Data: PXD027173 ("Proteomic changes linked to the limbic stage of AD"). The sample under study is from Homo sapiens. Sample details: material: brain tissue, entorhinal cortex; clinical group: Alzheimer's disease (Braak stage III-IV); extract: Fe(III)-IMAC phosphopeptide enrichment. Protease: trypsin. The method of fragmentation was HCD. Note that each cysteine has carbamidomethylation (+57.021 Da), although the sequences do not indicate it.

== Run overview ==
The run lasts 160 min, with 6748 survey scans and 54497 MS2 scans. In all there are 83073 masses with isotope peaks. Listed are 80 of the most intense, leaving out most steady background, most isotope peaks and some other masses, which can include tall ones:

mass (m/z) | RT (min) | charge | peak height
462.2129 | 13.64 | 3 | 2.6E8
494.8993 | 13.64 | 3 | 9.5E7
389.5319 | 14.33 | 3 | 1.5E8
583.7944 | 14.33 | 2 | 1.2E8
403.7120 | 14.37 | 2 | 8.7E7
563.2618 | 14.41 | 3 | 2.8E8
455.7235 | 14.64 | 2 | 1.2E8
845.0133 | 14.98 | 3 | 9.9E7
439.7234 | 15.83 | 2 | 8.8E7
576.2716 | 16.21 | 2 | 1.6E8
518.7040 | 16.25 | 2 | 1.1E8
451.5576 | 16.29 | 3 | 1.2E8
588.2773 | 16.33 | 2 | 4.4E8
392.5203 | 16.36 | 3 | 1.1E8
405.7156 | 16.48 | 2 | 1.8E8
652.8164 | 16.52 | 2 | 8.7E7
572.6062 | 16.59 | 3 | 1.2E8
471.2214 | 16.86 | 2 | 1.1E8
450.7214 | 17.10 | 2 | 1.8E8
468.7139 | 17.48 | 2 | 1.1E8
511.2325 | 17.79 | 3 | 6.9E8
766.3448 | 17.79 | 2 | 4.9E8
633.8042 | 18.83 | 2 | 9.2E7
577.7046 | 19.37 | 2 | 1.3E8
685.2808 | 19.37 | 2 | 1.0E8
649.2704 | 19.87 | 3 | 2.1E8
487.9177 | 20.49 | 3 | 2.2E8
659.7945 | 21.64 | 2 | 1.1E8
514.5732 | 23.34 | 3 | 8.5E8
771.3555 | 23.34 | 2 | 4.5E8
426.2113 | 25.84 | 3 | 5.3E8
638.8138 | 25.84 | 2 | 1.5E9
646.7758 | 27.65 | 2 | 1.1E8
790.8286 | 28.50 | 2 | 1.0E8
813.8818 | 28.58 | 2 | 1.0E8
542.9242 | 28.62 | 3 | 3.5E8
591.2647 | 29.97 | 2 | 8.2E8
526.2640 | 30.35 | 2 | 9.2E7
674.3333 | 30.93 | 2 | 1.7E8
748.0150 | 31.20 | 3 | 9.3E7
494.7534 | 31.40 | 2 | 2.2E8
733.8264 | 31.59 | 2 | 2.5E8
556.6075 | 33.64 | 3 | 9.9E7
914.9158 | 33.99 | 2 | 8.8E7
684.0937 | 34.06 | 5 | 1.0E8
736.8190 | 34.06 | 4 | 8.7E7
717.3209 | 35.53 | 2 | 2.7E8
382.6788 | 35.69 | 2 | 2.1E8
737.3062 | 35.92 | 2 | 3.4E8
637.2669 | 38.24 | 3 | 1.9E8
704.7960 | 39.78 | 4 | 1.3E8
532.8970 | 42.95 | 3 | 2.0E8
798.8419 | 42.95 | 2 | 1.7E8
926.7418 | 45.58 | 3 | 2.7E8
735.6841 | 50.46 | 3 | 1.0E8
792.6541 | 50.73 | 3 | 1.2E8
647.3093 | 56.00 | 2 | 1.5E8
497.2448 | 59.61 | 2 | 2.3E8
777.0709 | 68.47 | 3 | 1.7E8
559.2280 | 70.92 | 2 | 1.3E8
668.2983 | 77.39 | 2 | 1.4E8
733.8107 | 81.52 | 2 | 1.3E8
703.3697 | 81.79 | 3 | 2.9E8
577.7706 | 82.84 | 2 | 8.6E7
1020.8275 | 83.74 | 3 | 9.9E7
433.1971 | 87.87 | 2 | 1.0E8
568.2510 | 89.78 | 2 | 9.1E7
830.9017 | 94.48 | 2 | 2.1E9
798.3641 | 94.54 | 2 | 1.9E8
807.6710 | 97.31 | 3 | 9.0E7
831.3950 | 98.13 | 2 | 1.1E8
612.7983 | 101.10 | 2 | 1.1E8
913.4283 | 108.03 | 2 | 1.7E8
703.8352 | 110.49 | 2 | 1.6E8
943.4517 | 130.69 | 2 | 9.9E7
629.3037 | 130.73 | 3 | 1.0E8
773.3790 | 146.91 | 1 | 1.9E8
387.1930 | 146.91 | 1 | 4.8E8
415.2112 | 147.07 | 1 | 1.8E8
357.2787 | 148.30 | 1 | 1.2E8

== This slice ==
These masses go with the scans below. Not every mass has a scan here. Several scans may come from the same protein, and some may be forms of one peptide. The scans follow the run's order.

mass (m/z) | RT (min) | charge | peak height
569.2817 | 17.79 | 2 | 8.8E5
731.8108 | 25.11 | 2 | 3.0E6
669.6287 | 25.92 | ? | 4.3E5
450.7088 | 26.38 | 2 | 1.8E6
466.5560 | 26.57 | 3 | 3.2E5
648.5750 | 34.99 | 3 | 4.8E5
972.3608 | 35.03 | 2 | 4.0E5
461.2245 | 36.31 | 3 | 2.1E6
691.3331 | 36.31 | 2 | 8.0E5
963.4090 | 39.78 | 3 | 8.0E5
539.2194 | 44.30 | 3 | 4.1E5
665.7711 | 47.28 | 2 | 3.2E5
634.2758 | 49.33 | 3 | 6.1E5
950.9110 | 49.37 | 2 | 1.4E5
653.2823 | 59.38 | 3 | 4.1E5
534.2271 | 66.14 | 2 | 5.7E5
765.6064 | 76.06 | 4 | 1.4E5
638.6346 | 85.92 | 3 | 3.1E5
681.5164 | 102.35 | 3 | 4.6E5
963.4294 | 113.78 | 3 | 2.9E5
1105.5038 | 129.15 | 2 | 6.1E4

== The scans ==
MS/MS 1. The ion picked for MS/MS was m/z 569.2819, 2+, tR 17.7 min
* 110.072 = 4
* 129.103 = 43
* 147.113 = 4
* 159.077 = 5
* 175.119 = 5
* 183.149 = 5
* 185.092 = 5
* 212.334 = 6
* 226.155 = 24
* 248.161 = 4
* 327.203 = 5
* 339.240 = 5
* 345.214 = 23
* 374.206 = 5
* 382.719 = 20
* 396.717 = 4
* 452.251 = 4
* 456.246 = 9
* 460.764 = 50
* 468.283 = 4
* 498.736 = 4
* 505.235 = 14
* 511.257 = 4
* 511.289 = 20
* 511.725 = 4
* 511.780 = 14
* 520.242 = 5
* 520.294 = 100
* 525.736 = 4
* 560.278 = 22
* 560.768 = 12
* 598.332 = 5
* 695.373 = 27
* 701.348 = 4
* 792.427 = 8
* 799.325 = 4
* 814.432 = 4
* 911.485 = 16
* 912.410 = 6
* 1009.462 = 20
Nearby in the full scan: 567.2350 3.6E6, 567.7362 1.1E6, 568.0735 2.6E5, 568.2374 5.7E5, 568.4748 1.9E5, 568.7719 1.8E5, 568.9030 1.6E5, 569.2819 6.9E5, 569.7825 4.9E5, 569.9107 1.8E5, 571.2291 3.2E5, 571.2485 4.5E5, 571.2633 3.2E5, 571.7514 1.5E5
Peak identities: 159.077 internal-TG, 226.155 b2, 248.161 y2, 327.203 y3-H2O, 339.240 b3, 345.214 y3, 396.717 b8-H3PO4 2+, 456.246 y9-H3PO4 2+, 460.764 b9-H3PO4 2+, 468.283 b4, 505.235 y9 2+, 520.294 precursor-H3PO4 2+, 560.278 precursor-H2O 2+, 560.768 precursor-NH3 2+, 695.373 b7-H3PO4, 701.348 y7-H3PO4, 792.427 b8-H3PO4, 799.325 y7, 814.432 y8-H3PO4, 911.485 y9-H3PO4, 912.410 y8, 1009.462 y9
Sequence: KPIETGS[Phospho]PKT, strong, 90%; KPIET[Phospho]GSPKT, very weak, 5%
Protein: Serine/arginine-rich splicing factor 11 (SRSF11, Q05519)

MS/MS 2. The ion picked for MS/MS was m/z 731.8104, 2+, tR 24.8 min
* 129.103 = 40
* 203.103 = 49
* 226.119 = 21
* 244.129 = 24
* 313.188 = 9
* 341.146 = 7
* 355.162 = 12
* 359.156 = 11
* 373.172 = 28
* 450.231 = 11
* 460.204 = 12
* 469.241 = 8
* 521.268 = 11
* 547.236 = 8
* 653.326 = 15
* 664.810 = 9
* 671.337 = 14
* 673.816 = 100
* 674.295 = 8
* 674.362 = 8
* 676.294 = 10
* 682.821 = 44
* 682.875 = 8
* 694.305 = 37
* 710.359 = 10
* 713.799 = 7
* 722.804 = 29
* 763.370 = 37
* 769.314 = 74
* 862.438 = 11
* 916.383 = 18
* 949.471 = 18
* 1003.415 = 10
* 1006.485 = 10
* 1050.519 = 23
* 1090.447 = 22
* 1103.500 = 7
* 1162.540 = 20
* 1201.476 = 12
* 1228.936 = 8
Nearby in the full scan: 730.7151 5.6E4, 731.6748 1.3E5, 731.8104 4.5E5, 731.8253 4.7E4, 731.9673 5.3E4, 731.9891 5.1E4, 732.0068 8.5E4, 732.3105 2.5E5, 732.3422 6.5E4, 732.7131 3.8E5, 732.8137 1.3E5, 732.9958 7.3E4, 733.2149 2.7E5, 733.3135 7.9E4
Peak identities: 203.103 y2, 226.119 b2-H2O, 244.129 b2, 313.188 internal-PSK, 355.162 b3-H2O, 359.156 y4-H3PO4, 373.172 b3, 460.204 b4, 547.236 b5, 671.337 y7-H3PO4, 674.295 y12 2+, 676.294 b6-H2O, 682.821 precursor-H3PO4 2+, 694.305 b6, 722.804 precursor-H2O 2+, 769.314 y7, 916.383 y8, 1003.415 y9, 1006.485 b9, 1090.447 y10, 1162.540 b11-H3PO4, 1201.476 y11-H2O
Sequence: DKESSFPSKSS[Phospho]PS, moderate, 75%; DKESSFPSKS[Phospho]SPS, very weak, 20%
Protein: Sodium-driven chloride bicarbonate exchanger (SLC4A10, Q6U841)

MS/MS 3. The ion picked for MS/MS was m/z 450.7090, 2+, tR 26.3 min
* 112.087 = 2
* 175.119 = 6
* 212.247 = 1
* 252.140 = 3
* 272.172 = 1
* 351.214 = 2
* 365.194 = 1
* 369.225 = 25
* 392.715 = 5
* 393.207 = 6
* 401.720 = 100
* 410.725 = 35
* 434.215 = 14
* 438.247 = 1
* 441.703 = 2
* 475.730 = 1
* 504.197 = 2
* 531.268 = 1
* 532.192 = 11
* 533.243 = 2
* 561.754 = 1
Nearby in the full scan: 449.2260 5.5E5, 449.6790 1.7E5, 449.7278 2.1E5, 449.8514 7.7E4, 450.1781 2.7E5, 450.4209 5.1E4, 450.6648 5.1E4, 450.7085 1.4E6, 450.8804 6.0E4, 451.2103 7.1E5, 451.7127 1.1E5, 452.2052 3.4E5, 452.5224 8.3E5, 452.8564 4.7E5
Peak identities: 112.087 imm. R-NH3, 175.119 y1, 272.172 y2, 351.214 y3-H2O, 365.194 b3, 369.225 y3, 401.720 precursor-H3PO4 2+, 434.215 b4-H3PO4, 438.247 y4-H3PO4, 441.703 precursor-H2O 2+, 504.197 a4, 531.268 b5-H3PO4, 532.192 b4
Sequence: [Gln->pyro-Glu]-QPRS[Phospho]PPR, very strong, 99%
Protein: Myelin-associated oligodendrocyte basic protein (MOBP, Q13875)

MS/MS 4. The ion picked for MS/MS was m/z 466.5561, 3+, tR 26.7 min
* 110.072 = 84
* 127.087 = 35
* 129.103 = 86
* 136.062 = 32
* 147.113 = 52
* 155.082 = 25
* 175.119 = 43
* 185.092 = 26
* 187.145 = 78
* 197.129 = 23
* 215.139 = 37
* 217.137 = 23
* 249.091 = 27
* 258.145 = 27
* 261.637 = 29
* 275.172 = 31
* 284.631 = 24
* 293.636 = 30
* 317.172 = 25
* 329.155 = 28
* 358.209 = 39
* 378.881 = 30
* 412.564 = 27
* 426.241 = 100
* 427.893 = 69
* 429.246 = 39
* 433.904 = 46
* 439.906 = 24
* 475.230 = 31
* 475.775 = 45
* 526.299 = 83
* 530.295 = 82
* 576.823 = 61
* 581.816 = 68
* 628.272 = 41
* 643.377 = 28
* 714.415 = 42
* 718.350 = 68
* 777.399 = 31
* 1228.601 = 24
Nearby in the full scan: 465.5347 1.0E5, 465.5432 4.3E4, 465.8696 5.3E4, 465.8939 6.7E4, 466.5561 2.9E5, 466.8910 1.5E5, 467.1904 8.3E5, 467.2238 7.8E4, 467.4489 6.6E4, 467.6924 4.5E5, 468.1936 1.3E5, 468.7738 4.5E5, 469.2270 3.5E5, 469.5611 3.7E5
Peak identities: 110.072 imm. H, 129.103 y1-H2O, 147.113 y1, 185.092 b2-CH4SO, 187.145 internal-IT-CO, 197.129 internal-IT-H2O, 215.139 internal-IT, 249.091 b2, 258.145 y2-NH3, 275.172 y2, 284.631 b5-H2O 2+, 293.636 b5 2+, 329.155 b6 2+, 358.209 y3-H3PO4, 426.241 y8-H3PO4 2+, 429.246 y4-H3PO4, 475.230 y8 2+, 475.775 y9-H3PO4 2+, 526.299 y10-H3PO4 2+, 530.295 y5-H3PO4, 576.823 y11-H3PO4 2+, 628.272 y5, 643.377 y6-H3PO4, 714.415 y7-H3PO4
Sequence: M[Oxidation]TTVHAITAT[Phospho]QK, very strong, 98%
Protein: Glyceraldehyde-3-phosphate dehydrogenase (GAPDH, P04406)

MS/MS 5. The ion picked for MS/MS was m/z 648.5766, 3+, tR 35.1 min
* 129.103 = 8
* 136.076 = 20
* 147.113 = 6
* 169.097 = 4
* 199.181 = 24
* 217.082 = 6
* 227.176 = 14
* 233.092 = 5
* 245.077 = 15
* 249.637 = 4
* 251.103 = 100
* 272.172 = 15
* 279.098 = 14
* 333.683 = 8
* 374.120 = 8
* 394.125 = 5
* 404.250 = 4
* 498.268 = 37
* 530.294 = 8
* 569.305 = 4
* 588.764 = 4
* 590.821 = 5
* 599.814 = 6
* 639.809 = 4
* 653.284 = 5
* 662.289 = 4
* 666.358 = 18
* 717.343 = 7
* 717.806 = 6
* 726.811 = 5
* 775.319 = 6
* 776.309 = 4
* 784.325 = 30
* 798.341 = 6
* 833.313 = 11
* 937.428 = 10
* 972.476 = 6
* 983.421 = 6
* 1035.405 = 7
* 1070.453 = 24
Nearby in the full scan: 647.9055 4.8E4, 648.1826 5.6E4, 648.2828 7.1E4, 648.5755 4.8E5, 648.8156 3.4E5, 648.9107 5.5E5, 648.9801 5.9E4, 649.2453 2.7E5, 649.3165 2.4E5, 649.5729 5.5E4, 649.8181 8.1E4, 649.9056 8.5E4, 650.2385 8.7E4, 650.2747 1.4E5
Peak identities: 129.103 y1-H2O, 136.076 imm. Y, 147.113 y1, 217.082 internal-DE-CO, 245.077 internal-DE, 251.103 a2, 279.098 b2, 374.120 internal-DEE, 394.125 b3, 404.250 y3, 662.289 y11-H3PO4 2+, 717.343 y6-H3PO4, 726.811 y12-H3PO4 2+, 784.325 y13-H3PO4 2+, 833.313 y13 2+, 937.428 y8-H3PO4, 1035.405 y8
Sequence: DYDEEEQGYDS[Phospho]EKEK, very strong, 99%
Protein: Serine/arginine-rich splicing factor 11 (SRSF11, Q05519)

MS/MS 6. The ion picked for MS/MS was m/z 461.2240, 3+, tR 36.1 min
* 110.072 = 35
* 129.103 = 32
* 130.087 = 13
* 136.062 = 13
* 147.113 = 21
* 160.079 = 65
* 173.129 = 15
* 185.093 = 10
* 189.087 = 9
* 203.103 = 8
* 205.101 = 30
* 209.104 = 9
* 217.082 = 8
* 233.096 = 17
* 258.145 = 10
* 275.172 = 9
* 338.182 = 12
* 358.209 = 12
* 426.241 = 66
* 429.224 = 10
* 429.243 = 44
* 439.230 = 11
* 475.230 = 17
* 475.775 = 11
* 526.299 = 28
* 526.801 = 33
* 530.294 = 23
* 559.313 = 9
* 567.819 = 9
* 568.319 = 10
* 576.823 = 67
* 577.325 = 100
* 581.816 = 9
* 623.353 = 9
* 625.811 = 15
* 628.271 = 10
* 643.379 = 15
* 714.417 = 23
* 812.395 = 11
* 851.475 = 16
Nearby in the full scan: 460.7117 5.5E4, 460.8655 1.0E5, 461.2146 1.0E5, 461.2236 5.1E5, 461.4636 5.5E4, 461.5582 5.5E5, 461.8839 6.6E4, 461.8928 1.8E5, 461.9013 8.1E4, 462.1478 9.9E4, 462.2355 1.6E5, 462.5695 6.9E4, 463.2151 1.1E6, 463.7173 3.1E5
Relative to scan 4, this peptide measures about 16.00 Da lighter. The peaks in common include scan 4's y1, y2, y5 and y8 2+. Shifted by that mass: that scan's b2 to 233.096.
Peak identities: 110.072 imm. H, 129.103 y1-H2O, 130.087 y1-NH3, 147.113 y1, 185.093 internal-TT-H2O, 203.103 internal-TT, 205.101 a2, 209.104 internal-HA, 233.096 b2, 258.145 y2-NH3, 275.172 y2, 338.182 internal-TVH, 358.209 y3-H3PO4, 426.241 y8-H3PO4 2+, 429.243 y4-H3PO4, 439.230 internal-TTVH, 475.230 y8 2+, 475.775 y9-H3PO4 2+, 526.299 y10-H3PO4 2+, 526.801 y10-H3PO4 2+ iso1, 530.294 y5-H3PO4, 576.823 y11-H3PO4 2+, 625.811 y11 2+, 628.271 y5, 643.379 y6-H3PO4, 714.417 y7-H3PO4, 812.395 y7, 851.475 y8-H3PO4
Sequence: MTTVHAITAT[Phospho]QK, strong, 95%; MTTVHAIT[Phospho]ATQK, very weak, 5%
Protein: Glyceraldehyde-3-phosphate dehydrogenase (GAPDH, P04406)

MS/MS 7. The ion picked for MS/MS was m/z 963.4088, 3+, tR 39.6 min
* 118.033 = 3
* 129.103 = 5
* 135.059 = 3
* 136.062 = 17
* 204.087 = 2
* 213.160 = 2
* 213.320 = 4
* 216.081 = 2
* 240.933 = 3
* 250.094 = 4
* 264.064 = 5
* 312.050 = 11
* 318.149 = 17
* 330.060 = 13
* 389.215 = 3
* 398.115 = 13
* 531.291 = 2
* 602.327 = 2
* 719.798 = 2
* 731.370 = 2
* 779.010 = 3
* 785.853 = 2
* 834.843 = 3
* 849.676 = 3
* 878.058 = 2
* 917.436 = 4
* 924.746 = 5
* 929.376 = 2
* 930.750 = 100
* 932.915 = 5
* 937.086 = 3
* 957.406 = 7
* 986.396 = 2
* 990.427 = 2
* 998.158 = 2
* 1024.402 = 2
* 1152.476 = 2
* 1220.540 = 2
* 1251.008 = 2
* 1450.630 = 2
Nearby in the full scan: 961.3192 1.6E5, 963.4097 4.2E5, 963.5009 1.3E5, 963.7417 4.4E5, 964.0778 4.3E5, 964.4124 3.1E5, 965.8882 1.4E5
Peak identities: 129.103 y1-H2O, 213.160 b2, 389.215 y5, 531.291 y7, 602.327 y8, 719.798 b11 2+, 731.370 y9, 785.853 b13-H3PO4 2+, 834.843 b13 2+, 849.676 y24 3+, 917.436 y11, 930.750 precursor-H3PO4 3+, 932.915 y19 2+, 957.406 precursor-H2O 3+, 986.396 b16 2+, 990.427 y20 2+, 1024.402 b8, 1220.540 y14, 1450.630 y16
Sequence: LVEDERS[Phospho]DREETESSEGEEAAAGGGAK, strong, 90%
Protein: Ceramide synthase 2 (CERS2, Q96G23)

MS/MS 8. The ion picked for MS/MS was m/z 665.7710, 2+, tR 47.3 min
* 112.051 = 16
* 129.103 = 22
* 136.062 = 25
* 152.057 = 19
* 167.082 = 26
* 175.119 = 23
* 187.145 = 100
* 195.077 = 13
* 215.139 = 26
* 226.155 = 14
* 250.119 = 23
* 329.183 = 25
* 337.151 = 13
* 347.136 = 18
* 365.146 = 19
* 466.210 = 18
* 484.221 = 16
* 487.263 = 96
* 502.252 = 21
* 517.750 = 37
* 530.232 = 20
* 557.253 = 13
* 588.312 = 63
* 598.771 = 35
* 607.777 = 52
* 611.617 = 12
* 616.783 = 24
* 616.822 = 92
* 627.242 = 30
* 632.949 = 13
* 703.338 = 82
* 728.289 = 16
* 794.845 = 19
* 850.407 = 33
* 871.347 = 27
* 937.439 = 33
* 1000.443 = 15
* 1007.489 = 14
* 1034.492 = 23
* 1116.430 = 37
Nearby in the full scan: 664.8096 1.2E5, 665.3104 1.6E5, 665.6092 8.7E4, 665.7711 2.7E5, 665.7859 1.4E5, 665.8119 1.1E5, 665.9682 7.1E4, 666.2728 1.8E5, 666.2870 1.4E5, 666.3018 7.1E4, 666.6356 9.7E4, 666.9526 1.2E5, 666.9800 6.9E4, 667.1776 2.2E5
Peak identities: 175.119 y1, 487.263 y4, 517.750 y9 2+, 588.312 y5, 616.783 precursor-H3PO4 2+, 703.338 y6, 850.407 y7, 937.439 y8, 1034.492 y9
Sequence: ES[Phospho]PSFDTPSQR, very strong, 99%
Protein: Sodium-driven chloride bicarbonate exchanger (SLC4A10, Q6U841)

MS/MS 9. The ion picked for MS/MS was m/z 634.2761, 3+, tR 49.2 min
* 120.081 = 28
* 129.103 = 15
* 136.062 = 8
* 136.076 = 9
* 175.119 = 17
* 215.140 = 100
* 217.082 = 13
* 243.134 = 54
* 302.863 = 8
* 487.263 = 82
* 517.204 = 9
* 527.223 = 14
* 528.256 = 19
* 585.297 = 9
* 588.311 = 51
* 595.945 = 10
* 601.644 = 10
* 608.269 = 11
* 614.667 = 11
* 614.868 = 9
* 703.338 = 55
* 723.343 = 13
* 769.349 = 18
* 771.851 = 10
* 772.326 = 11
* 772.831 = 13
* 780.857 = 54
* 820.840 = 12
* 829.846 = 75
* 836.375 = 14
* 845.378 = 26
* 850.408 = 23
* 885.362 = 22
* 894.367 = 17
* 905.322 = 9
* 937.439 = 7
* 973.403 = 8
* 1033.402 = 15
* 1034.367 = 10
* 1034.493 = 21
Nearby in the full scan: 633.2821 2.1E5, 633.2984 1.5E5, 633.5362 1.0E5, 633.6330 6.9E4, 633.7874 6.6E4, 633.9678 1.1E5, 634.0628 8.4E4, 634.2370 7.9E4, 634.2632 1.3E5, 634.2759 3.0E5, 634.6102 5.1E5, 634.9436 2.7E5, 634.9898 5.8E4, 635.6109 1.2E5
Relative to scan 8, the neutral mass is about 570.28 Da heavier. Shared peaks include scan 8's y1, y4, y5, y6, y7, y8 and y9.
Peak identities: 120.081 imm. F, 175.119 y1, 215.140 a2, 217.082 internal-DT, 243.134 b2, 487.263 y4, 517.204 b9-H2O 2+, 588.311 y5, 608.269 b11-H3PO4 2+, 703.338 y6, 723.343 y13-H3PO4 2+, 769.349 b7-H3PO4, 772.326 y13 2+, 772.831 y13 2+ iso1, 780.857 y14-H3PO4 2+, 820.840 y14-H2O 2+, 829.846 y14 2+, 845.378 y15-H3PO4 2+, 850.408 y7, 885.362 y15-H2O 2+, 894.367 y15 2+, 937.439 y8, 1033.402 b9-H2O, 1034.493 y9
Sequence: LEDGRES[Phospho]PSFDTPSQR, very strong, 99%
Protein: Sodium-driven chloride bicarbonate exchanger (SLC4A10, Q6U841)

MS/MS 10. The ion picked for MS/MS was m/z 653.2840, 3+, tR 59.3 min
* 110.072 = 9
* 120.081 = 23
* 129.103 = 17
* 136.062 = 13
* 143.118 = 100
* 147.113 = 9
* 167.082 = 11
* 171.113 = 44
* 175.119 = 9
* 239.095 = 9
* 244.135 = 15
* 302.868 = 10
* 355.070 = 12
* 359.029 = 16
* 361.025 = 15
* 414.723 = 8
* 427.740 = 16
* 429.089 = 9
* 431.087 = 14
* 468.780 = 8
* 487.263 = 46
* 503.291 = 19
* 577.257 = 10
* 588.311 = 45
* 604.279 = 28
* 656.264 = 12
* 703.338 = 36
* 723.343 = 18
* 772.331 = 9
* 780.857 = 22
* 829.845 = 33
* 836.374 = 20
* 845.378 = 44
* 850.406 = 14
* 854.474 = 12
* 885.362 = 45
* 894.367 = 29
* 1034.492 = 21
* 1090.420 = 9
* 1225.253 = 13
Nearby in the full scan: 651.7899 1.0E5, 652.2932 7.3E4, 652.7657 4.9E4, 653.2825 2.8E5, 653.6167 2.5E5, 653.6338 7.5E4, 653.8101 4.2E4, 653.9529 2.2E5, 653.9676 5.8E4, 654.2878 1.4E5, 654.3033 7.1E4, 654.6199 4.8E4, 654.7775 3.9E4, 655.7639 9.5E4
Relative to scan 9, this peptide measures about 57.02 Da heavier. Recurring here: that scan's y4, y5, y6, y7, y9, y13 2+, y14 2+ and y15 2+.
Peak identities: 120.081 imm. F, 143.118 a2, 171.113 b2, 175.119 y1, 244.135 y4 2+, 487.263 y4, 588.311 y5, 703.338 y6, 723.343 y13-H3PO4 2+, 772.331 y13 2+, 780.857 y14-H3PO4 2+, 829.845 y14 2+, 845.378 y15-H3PO4 2+, 850.406 y7, 885.362 y15-H2O 2+, 894.367 y15 2+, 1034.492 y9, 1090.420 b10-H2O
Sequence: GLEDGRES[Phospho]PSFDTPSQR, very strong, 99%
Protein: Sodium-driven chloride bicarbonate exchanger (SLC4A10, Q6U841)

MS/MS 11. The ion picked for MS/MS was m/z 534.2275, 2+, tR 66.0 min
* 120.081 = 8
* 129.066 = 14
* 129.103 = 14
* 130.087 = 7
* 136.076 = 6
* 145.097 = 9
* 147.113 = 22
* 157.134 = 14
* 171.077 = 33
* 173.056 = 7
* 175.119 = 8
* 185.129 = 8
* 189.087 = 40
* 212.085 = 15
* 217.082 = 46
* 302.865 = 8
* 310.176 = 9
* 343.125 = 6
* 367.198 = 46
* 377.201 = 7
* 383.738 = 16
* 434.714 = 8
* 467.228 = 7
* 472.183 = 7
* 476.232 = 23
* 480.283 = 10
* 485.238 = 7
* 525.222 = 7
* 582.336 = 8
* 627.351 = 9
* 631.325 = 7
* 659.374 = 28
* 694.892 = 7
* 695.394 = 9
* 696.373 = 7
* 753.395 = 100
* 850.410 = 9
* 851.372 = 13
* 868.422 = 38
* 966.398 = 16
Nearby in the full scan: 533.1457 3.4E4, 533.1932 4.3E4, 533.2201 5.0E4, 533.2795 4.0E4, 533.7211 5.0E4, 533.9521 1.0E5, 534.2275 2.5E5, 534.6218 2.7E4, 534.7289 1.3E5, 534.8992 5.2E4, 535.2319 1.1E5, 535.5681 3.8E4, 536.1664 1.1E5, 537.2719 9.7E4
Peak identities: 120.081 imm. F, 129.103 y1-H2O, 130.087 y1-NH3, 136.076 imm. Y, 147.113 y1, 173.056 internal-DG, 189.087 a2, 217.082 b2, 310.176 y2, 343.125 b4-H3PO4, 367.198 y3, 377.201 y7-H3PO4 2+, 434.714 y8-H3PO4 2+, 480.283 y4, 485.238 precursor-H3PO4 2+, 525.222 precursor-H2O 2+, 627.351 y5, 696.373 y6-H3PO4, 753.395 y7-H3PO4, 851.372 y7, 868.422 y8-H3PO4, 966.398 y8
Sequence: TDGS[Phospho]FIGYK, very strong, 99%
Protein: RAC-gamma serine/threonine-protein kinase (AKT3, Q9Y243)

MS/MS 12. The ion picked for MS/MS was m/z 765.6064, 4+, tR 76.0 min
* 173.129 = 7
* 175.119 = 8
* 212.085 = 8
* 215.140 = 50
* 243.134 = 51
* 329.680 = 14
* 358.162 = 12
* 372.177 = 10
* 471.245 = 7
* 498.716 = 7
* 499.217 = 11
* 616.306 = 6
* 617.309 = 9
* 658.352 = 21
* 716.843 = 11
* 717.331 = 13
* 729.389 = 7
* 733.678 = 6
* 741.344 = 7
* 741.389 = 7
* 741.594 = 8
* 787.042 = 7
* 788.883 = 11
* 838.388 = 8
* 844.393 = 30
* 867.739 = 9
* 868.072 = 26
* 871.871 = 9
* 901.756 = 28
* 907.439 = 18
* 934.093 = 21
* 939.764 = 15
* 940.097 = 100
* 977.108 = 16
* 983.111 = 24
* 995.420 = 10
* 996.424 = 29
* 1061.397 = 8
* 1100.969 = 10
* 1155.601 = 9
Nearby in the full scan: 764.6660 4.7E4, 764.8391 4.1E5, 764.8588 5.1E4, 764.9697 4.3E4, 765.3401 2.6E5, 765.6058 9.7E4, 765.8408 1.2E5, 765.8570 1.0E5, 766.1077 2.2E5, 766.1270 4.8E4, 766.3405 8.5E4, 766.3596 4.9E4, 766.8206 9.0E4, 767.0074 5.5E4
Peak identities: 175.119 y1, 215.140 a2, 243.134 b2, 329.680 y6 2+, 358.162 b3, 499.217 b10 2+, 658.352 y6, 729.389 y7, 867.739 y25 3+, 868.072 y25 3+ iso1, 939.764 y27 3+, 1155.601 y11
Sequence: LEDTAGDTGHSSLEAPRS[Phospho]PDTLAPVASER, weak, 50%; LEDTAGDTGHS[Phospho]SLEAPRSPDTLAPVASER, very weak, 15%; LEDTAGDTGHSS[Phospho]LEAPRSPDTLAPVASER, very weak, 15%
Protein: CBP80/20-dependent translation initiation factor (CTIF, O43310)

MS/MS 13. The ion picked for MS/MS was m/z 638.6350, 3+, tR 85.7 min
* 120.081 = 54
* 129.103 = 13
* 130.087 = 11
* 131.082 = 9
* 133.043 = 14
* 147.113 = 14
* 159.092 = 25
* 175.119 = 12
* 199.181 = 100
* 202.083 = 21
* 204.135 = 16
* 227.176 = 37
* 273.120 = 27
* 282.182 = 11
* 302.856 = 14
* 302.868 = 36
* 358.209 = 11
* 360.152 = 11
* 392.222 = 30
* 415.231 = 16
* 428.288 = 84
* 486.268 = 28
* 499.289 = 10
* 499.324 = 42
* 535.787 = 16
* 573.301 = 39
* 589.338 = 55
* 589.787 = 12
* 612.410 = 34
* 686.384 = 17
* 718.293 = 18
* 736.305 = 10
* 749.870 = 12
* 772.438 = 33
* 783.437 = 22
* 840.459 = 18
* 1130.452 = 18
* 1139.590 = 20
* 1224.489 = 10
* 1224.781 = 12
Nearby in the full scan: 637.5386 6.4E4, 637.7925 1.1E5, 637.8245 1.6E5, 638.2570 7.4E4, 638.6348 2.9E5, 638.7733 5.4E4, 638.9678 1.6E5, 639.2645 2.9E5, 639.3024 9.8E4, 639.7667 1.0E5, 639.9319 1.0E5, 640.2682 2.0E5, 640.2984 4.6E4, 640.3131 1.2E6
Peak identities: 129.103 y1-H2O, 130.087 y1-NH3, 133.043 imm. C(cam), 147.113 y1, 199.181 a2, 227.176 b2, 273.120 internal-SNA, 282.182 internal-LAP, 360.152 internal-SNAS, 428.288 y4, 499.289 b5, 499.324 y5, 535.787 y10-H3PO4 2+, 612.410 y6, 772.438 y7
Sequence: IISNASCTT[Phospho]NCLAPLAK, weak, 60%; IISNASCT[Phospho]TNCLAPLAK, very weak, 35%
Protein: Glyceraldehyde-3-phosphate dehydrogenase (GAPDH, P04406)

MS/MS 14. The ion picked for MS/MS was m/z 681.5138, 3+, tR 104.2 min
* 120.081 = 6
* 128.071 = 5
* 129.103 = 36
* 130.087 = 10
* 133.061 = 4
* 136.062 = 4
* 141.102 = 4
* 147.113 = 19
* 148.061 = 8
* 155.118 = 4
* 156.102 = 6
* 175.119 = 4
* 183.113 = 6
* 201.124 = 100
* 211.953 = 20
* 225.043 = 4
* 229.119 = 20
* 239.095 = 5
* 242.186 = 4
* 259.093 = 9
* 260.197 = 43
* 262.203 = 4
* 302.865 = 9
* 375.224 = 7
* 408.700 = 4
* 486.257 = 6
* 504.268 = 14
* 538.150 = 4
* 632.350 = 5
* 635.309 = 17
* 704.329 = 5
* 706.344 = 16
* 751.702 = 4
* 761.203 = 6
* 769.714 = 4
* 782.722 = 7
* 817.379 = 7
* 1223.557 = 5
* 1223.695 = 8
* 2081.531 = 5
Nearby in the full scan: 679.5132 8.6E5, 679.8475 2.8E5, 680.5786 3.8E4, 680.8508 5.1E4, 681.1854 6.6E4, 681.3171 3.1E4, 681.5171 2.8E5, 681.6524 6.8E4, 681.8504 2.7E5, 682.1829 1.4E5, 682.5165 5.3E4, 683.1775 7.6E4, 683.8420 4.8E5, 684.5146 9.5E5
Peak identities: none
Sequence: not identified

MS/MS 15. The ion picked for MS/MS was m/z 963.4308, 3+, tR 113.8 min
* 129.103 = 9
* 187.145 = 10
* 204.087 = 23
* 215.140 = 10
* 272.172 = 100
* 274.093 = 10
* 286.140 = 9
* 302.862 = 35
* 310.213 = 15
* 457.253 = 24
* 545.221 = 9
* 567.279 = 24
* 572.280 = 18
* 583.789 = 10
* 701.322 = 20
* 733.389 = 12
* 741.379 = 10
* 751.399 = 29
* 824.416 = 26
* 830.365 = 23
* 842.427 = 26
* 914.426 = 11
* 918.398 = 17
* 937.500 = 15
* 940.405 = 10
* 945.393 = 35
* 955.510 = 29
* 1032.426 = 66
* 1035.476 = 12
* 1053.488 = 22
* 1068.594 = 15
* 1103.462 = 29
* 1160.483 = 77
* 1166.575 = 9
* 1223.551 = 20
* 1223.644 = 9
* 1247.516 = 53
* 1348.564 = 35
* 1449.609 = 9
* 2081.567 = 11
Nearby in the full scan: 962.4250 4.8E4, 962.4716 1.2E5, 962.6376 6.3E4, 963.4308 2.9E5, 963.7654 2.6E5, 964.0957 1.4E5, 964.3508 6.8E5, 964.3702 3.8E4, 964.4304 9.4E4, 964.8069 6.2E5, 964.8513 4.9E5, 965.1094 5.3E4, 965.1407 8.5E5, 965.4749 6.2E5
Peak identities: 187.145 a2, 215.140 b2, 272.172 y2, 286.140 internal-LGD, 310.213 b3-H2O, 457.253 y4, 572.280 y5, 701.322 y6, 830.365 y7, 842.427 b9-H3PO4, 918.398 y18 2+, 940.405 b9, 945.393 y8, 955.510 b10-H3PO4, 1032.426 y9, 1035.476 b10-H2O, 1053.488 b10, 1068.594 b11-H3PO4, 1103.462 y10, 1160.483 y11, 1166.575 b11, 1247.516 y12, 1348.564 y13, 1449.609 y14
Sequence: LTLSGS[Phospho]DSVILGDTTTSGASDEEDGQPR, very weak, 35%; LTLS[Phospho]GSDSVILGDTTTSGASDEEDGQPR, very weak, 35%; LTLSGSDS[Phospho]VILGDTTTSGASDEEDGQPR, very weak, 25%
Protein: Serine incorporator 3 (SERINC3, Q13530)

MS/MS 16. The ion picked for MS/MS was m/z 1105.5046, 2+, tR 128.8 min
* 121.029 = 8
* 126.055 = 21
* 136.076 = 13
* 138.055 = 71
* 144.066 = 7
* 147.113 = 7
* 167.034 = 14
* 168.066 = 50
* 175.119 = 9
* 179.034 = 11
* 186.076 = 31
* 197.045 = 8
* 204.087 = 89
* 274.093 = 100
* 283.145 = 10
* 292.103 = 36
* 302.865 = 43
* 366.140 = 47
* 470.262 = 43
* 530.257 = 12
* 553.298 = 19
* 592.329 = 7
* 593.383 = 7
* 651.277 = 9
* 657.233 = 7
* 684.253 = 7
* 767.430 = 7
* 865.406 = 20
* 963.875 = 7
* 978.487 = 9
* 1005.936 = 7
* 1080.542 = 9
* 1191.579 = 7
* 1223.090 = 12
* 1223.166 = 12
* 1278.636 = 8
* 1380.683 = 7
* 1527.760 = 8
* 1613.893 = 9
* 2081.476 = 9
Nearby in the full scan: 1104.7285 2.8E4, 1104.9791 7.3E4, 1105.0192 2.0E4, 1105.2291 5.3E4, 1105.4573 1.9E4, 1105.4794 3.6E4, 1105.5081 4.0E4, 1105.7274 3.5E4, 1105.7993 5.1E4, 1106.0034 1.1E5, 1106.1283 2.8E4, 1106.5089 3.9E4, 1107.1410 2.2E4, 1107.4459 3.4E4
Peak identities: 136.076 imm. Y, 147.113 y1, 283.145 a2, 470.262 y4, 553.298 y5-H3PO4, 651.277 y5, 684.253 b5, 767.430 y7-H3PO4, 865.406 y7, 978.487 y8, 1278.636 y11
Sequence: YFDEEFTAQTITIT[Phospho]PPEK, strong, 90%
Protein: RAC-gamma serine/threonine-protein kinase (AKT3, Q9Y243)

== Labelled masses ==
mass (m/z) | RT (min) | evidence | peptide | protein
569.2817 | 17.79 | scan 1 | KPIETGS[Phospho]PKT (site uncertain) | SRSF11
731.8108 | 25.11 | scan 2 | DKESSFPSKSS[Phospho]PS (site uncertain) | SLC4A10
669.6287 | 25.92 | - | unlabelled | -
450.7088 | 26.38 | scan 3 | [Gln->pyro-Glu]-QPRS[Phospho]PPR | MOBP
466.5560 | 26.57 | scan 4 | M[Oxidation]TTVHAITAT[Phospho]QK | GAPDH
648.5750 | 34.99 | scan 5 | DYDEEEQGYDS[Phospho]EKEK | SRSF11
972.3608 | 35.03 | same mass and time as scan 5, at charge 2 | DYDEEEQGYDS[Phospho]EKEK | SRSF11
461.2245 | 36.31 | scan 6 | MTTVHAITAT[Phospho]QK (site uncertain) | GAPDH
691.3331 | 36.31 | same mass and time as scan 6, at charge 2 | MTTVHAITAT[Phospho]QK (site uncertain) | GAPDH
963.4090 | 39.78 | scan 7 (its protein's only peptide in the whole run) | LVEDERS[Phospho]DREETESSEGEEAAAGGGAK | CERS2 (rests on one peptide)
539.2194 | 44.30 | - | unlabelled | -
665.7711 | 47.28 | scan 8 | ES[Phospho]PSFDTPSQR | SLC4A10
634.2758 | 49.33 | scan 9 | LEDGRES[Phospho]PSFDTPSQR | SLC4A10
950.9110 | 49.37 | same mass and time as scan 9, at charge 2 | LEDGRES[Phospho]PSFDTPSQR | SLC4A10
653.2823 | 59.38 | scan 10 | GLEDGRES[Phospho]PSFDTPSQR | SLC4A10
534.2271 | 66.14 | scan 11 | TDGS[Phospho]FIGYK | AKT3
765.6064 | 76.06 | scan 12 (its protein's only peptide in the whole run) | LEDTAGDTGHSSLEAPRS[Phospho]PDTLAPVASER (site uncertain) | CTIF (rests on one peptide)
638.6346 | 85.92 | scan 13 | IISNASCTT[Phospho]NCLAPLAK (site uncertain) | GAPDH
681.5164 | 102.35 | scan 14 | unlabelled | -
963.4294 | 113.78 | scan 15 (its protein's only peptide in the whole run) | LTLSGS[Phospho]DSVILGDTTTSGASDEEDGQPR (site uncertain) | SERINC3 (rests on one peptide)
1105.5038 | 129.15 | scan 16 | YFDEEFTAQTITIT[Phospho]PPEK | AKT3

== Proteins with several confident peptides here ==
- Scans 1 and 5: 2 peptides of Serine/arginine-rich splicing factor 11 (SRSF11, Q05519). These scans cover residues 424-438 and 443-452 of its 484 residues.
- Scans 2, 8, 9 and 10: 4 peptides of Sodium-driven chloride bicarbonate exchanger (SLC4A10, Q6U841). These scans cover residues 82-98 and 1106-1118 of its 1118 residues.
- Scans 4, 6 and 13: 2 peptides of Glyceraldehyde-3-phosphate dehydrogenase (GAPDH, P04406). These scans cover residues 146-162 and 175-186 of its 335 residues.
- Scans 11 and 16: 2 peptides of RAC-gamma serine/threonine-protein kinase (AKT3, Q9Y243). These scans cover residues 31-39 and 434-451 of its 479 residues.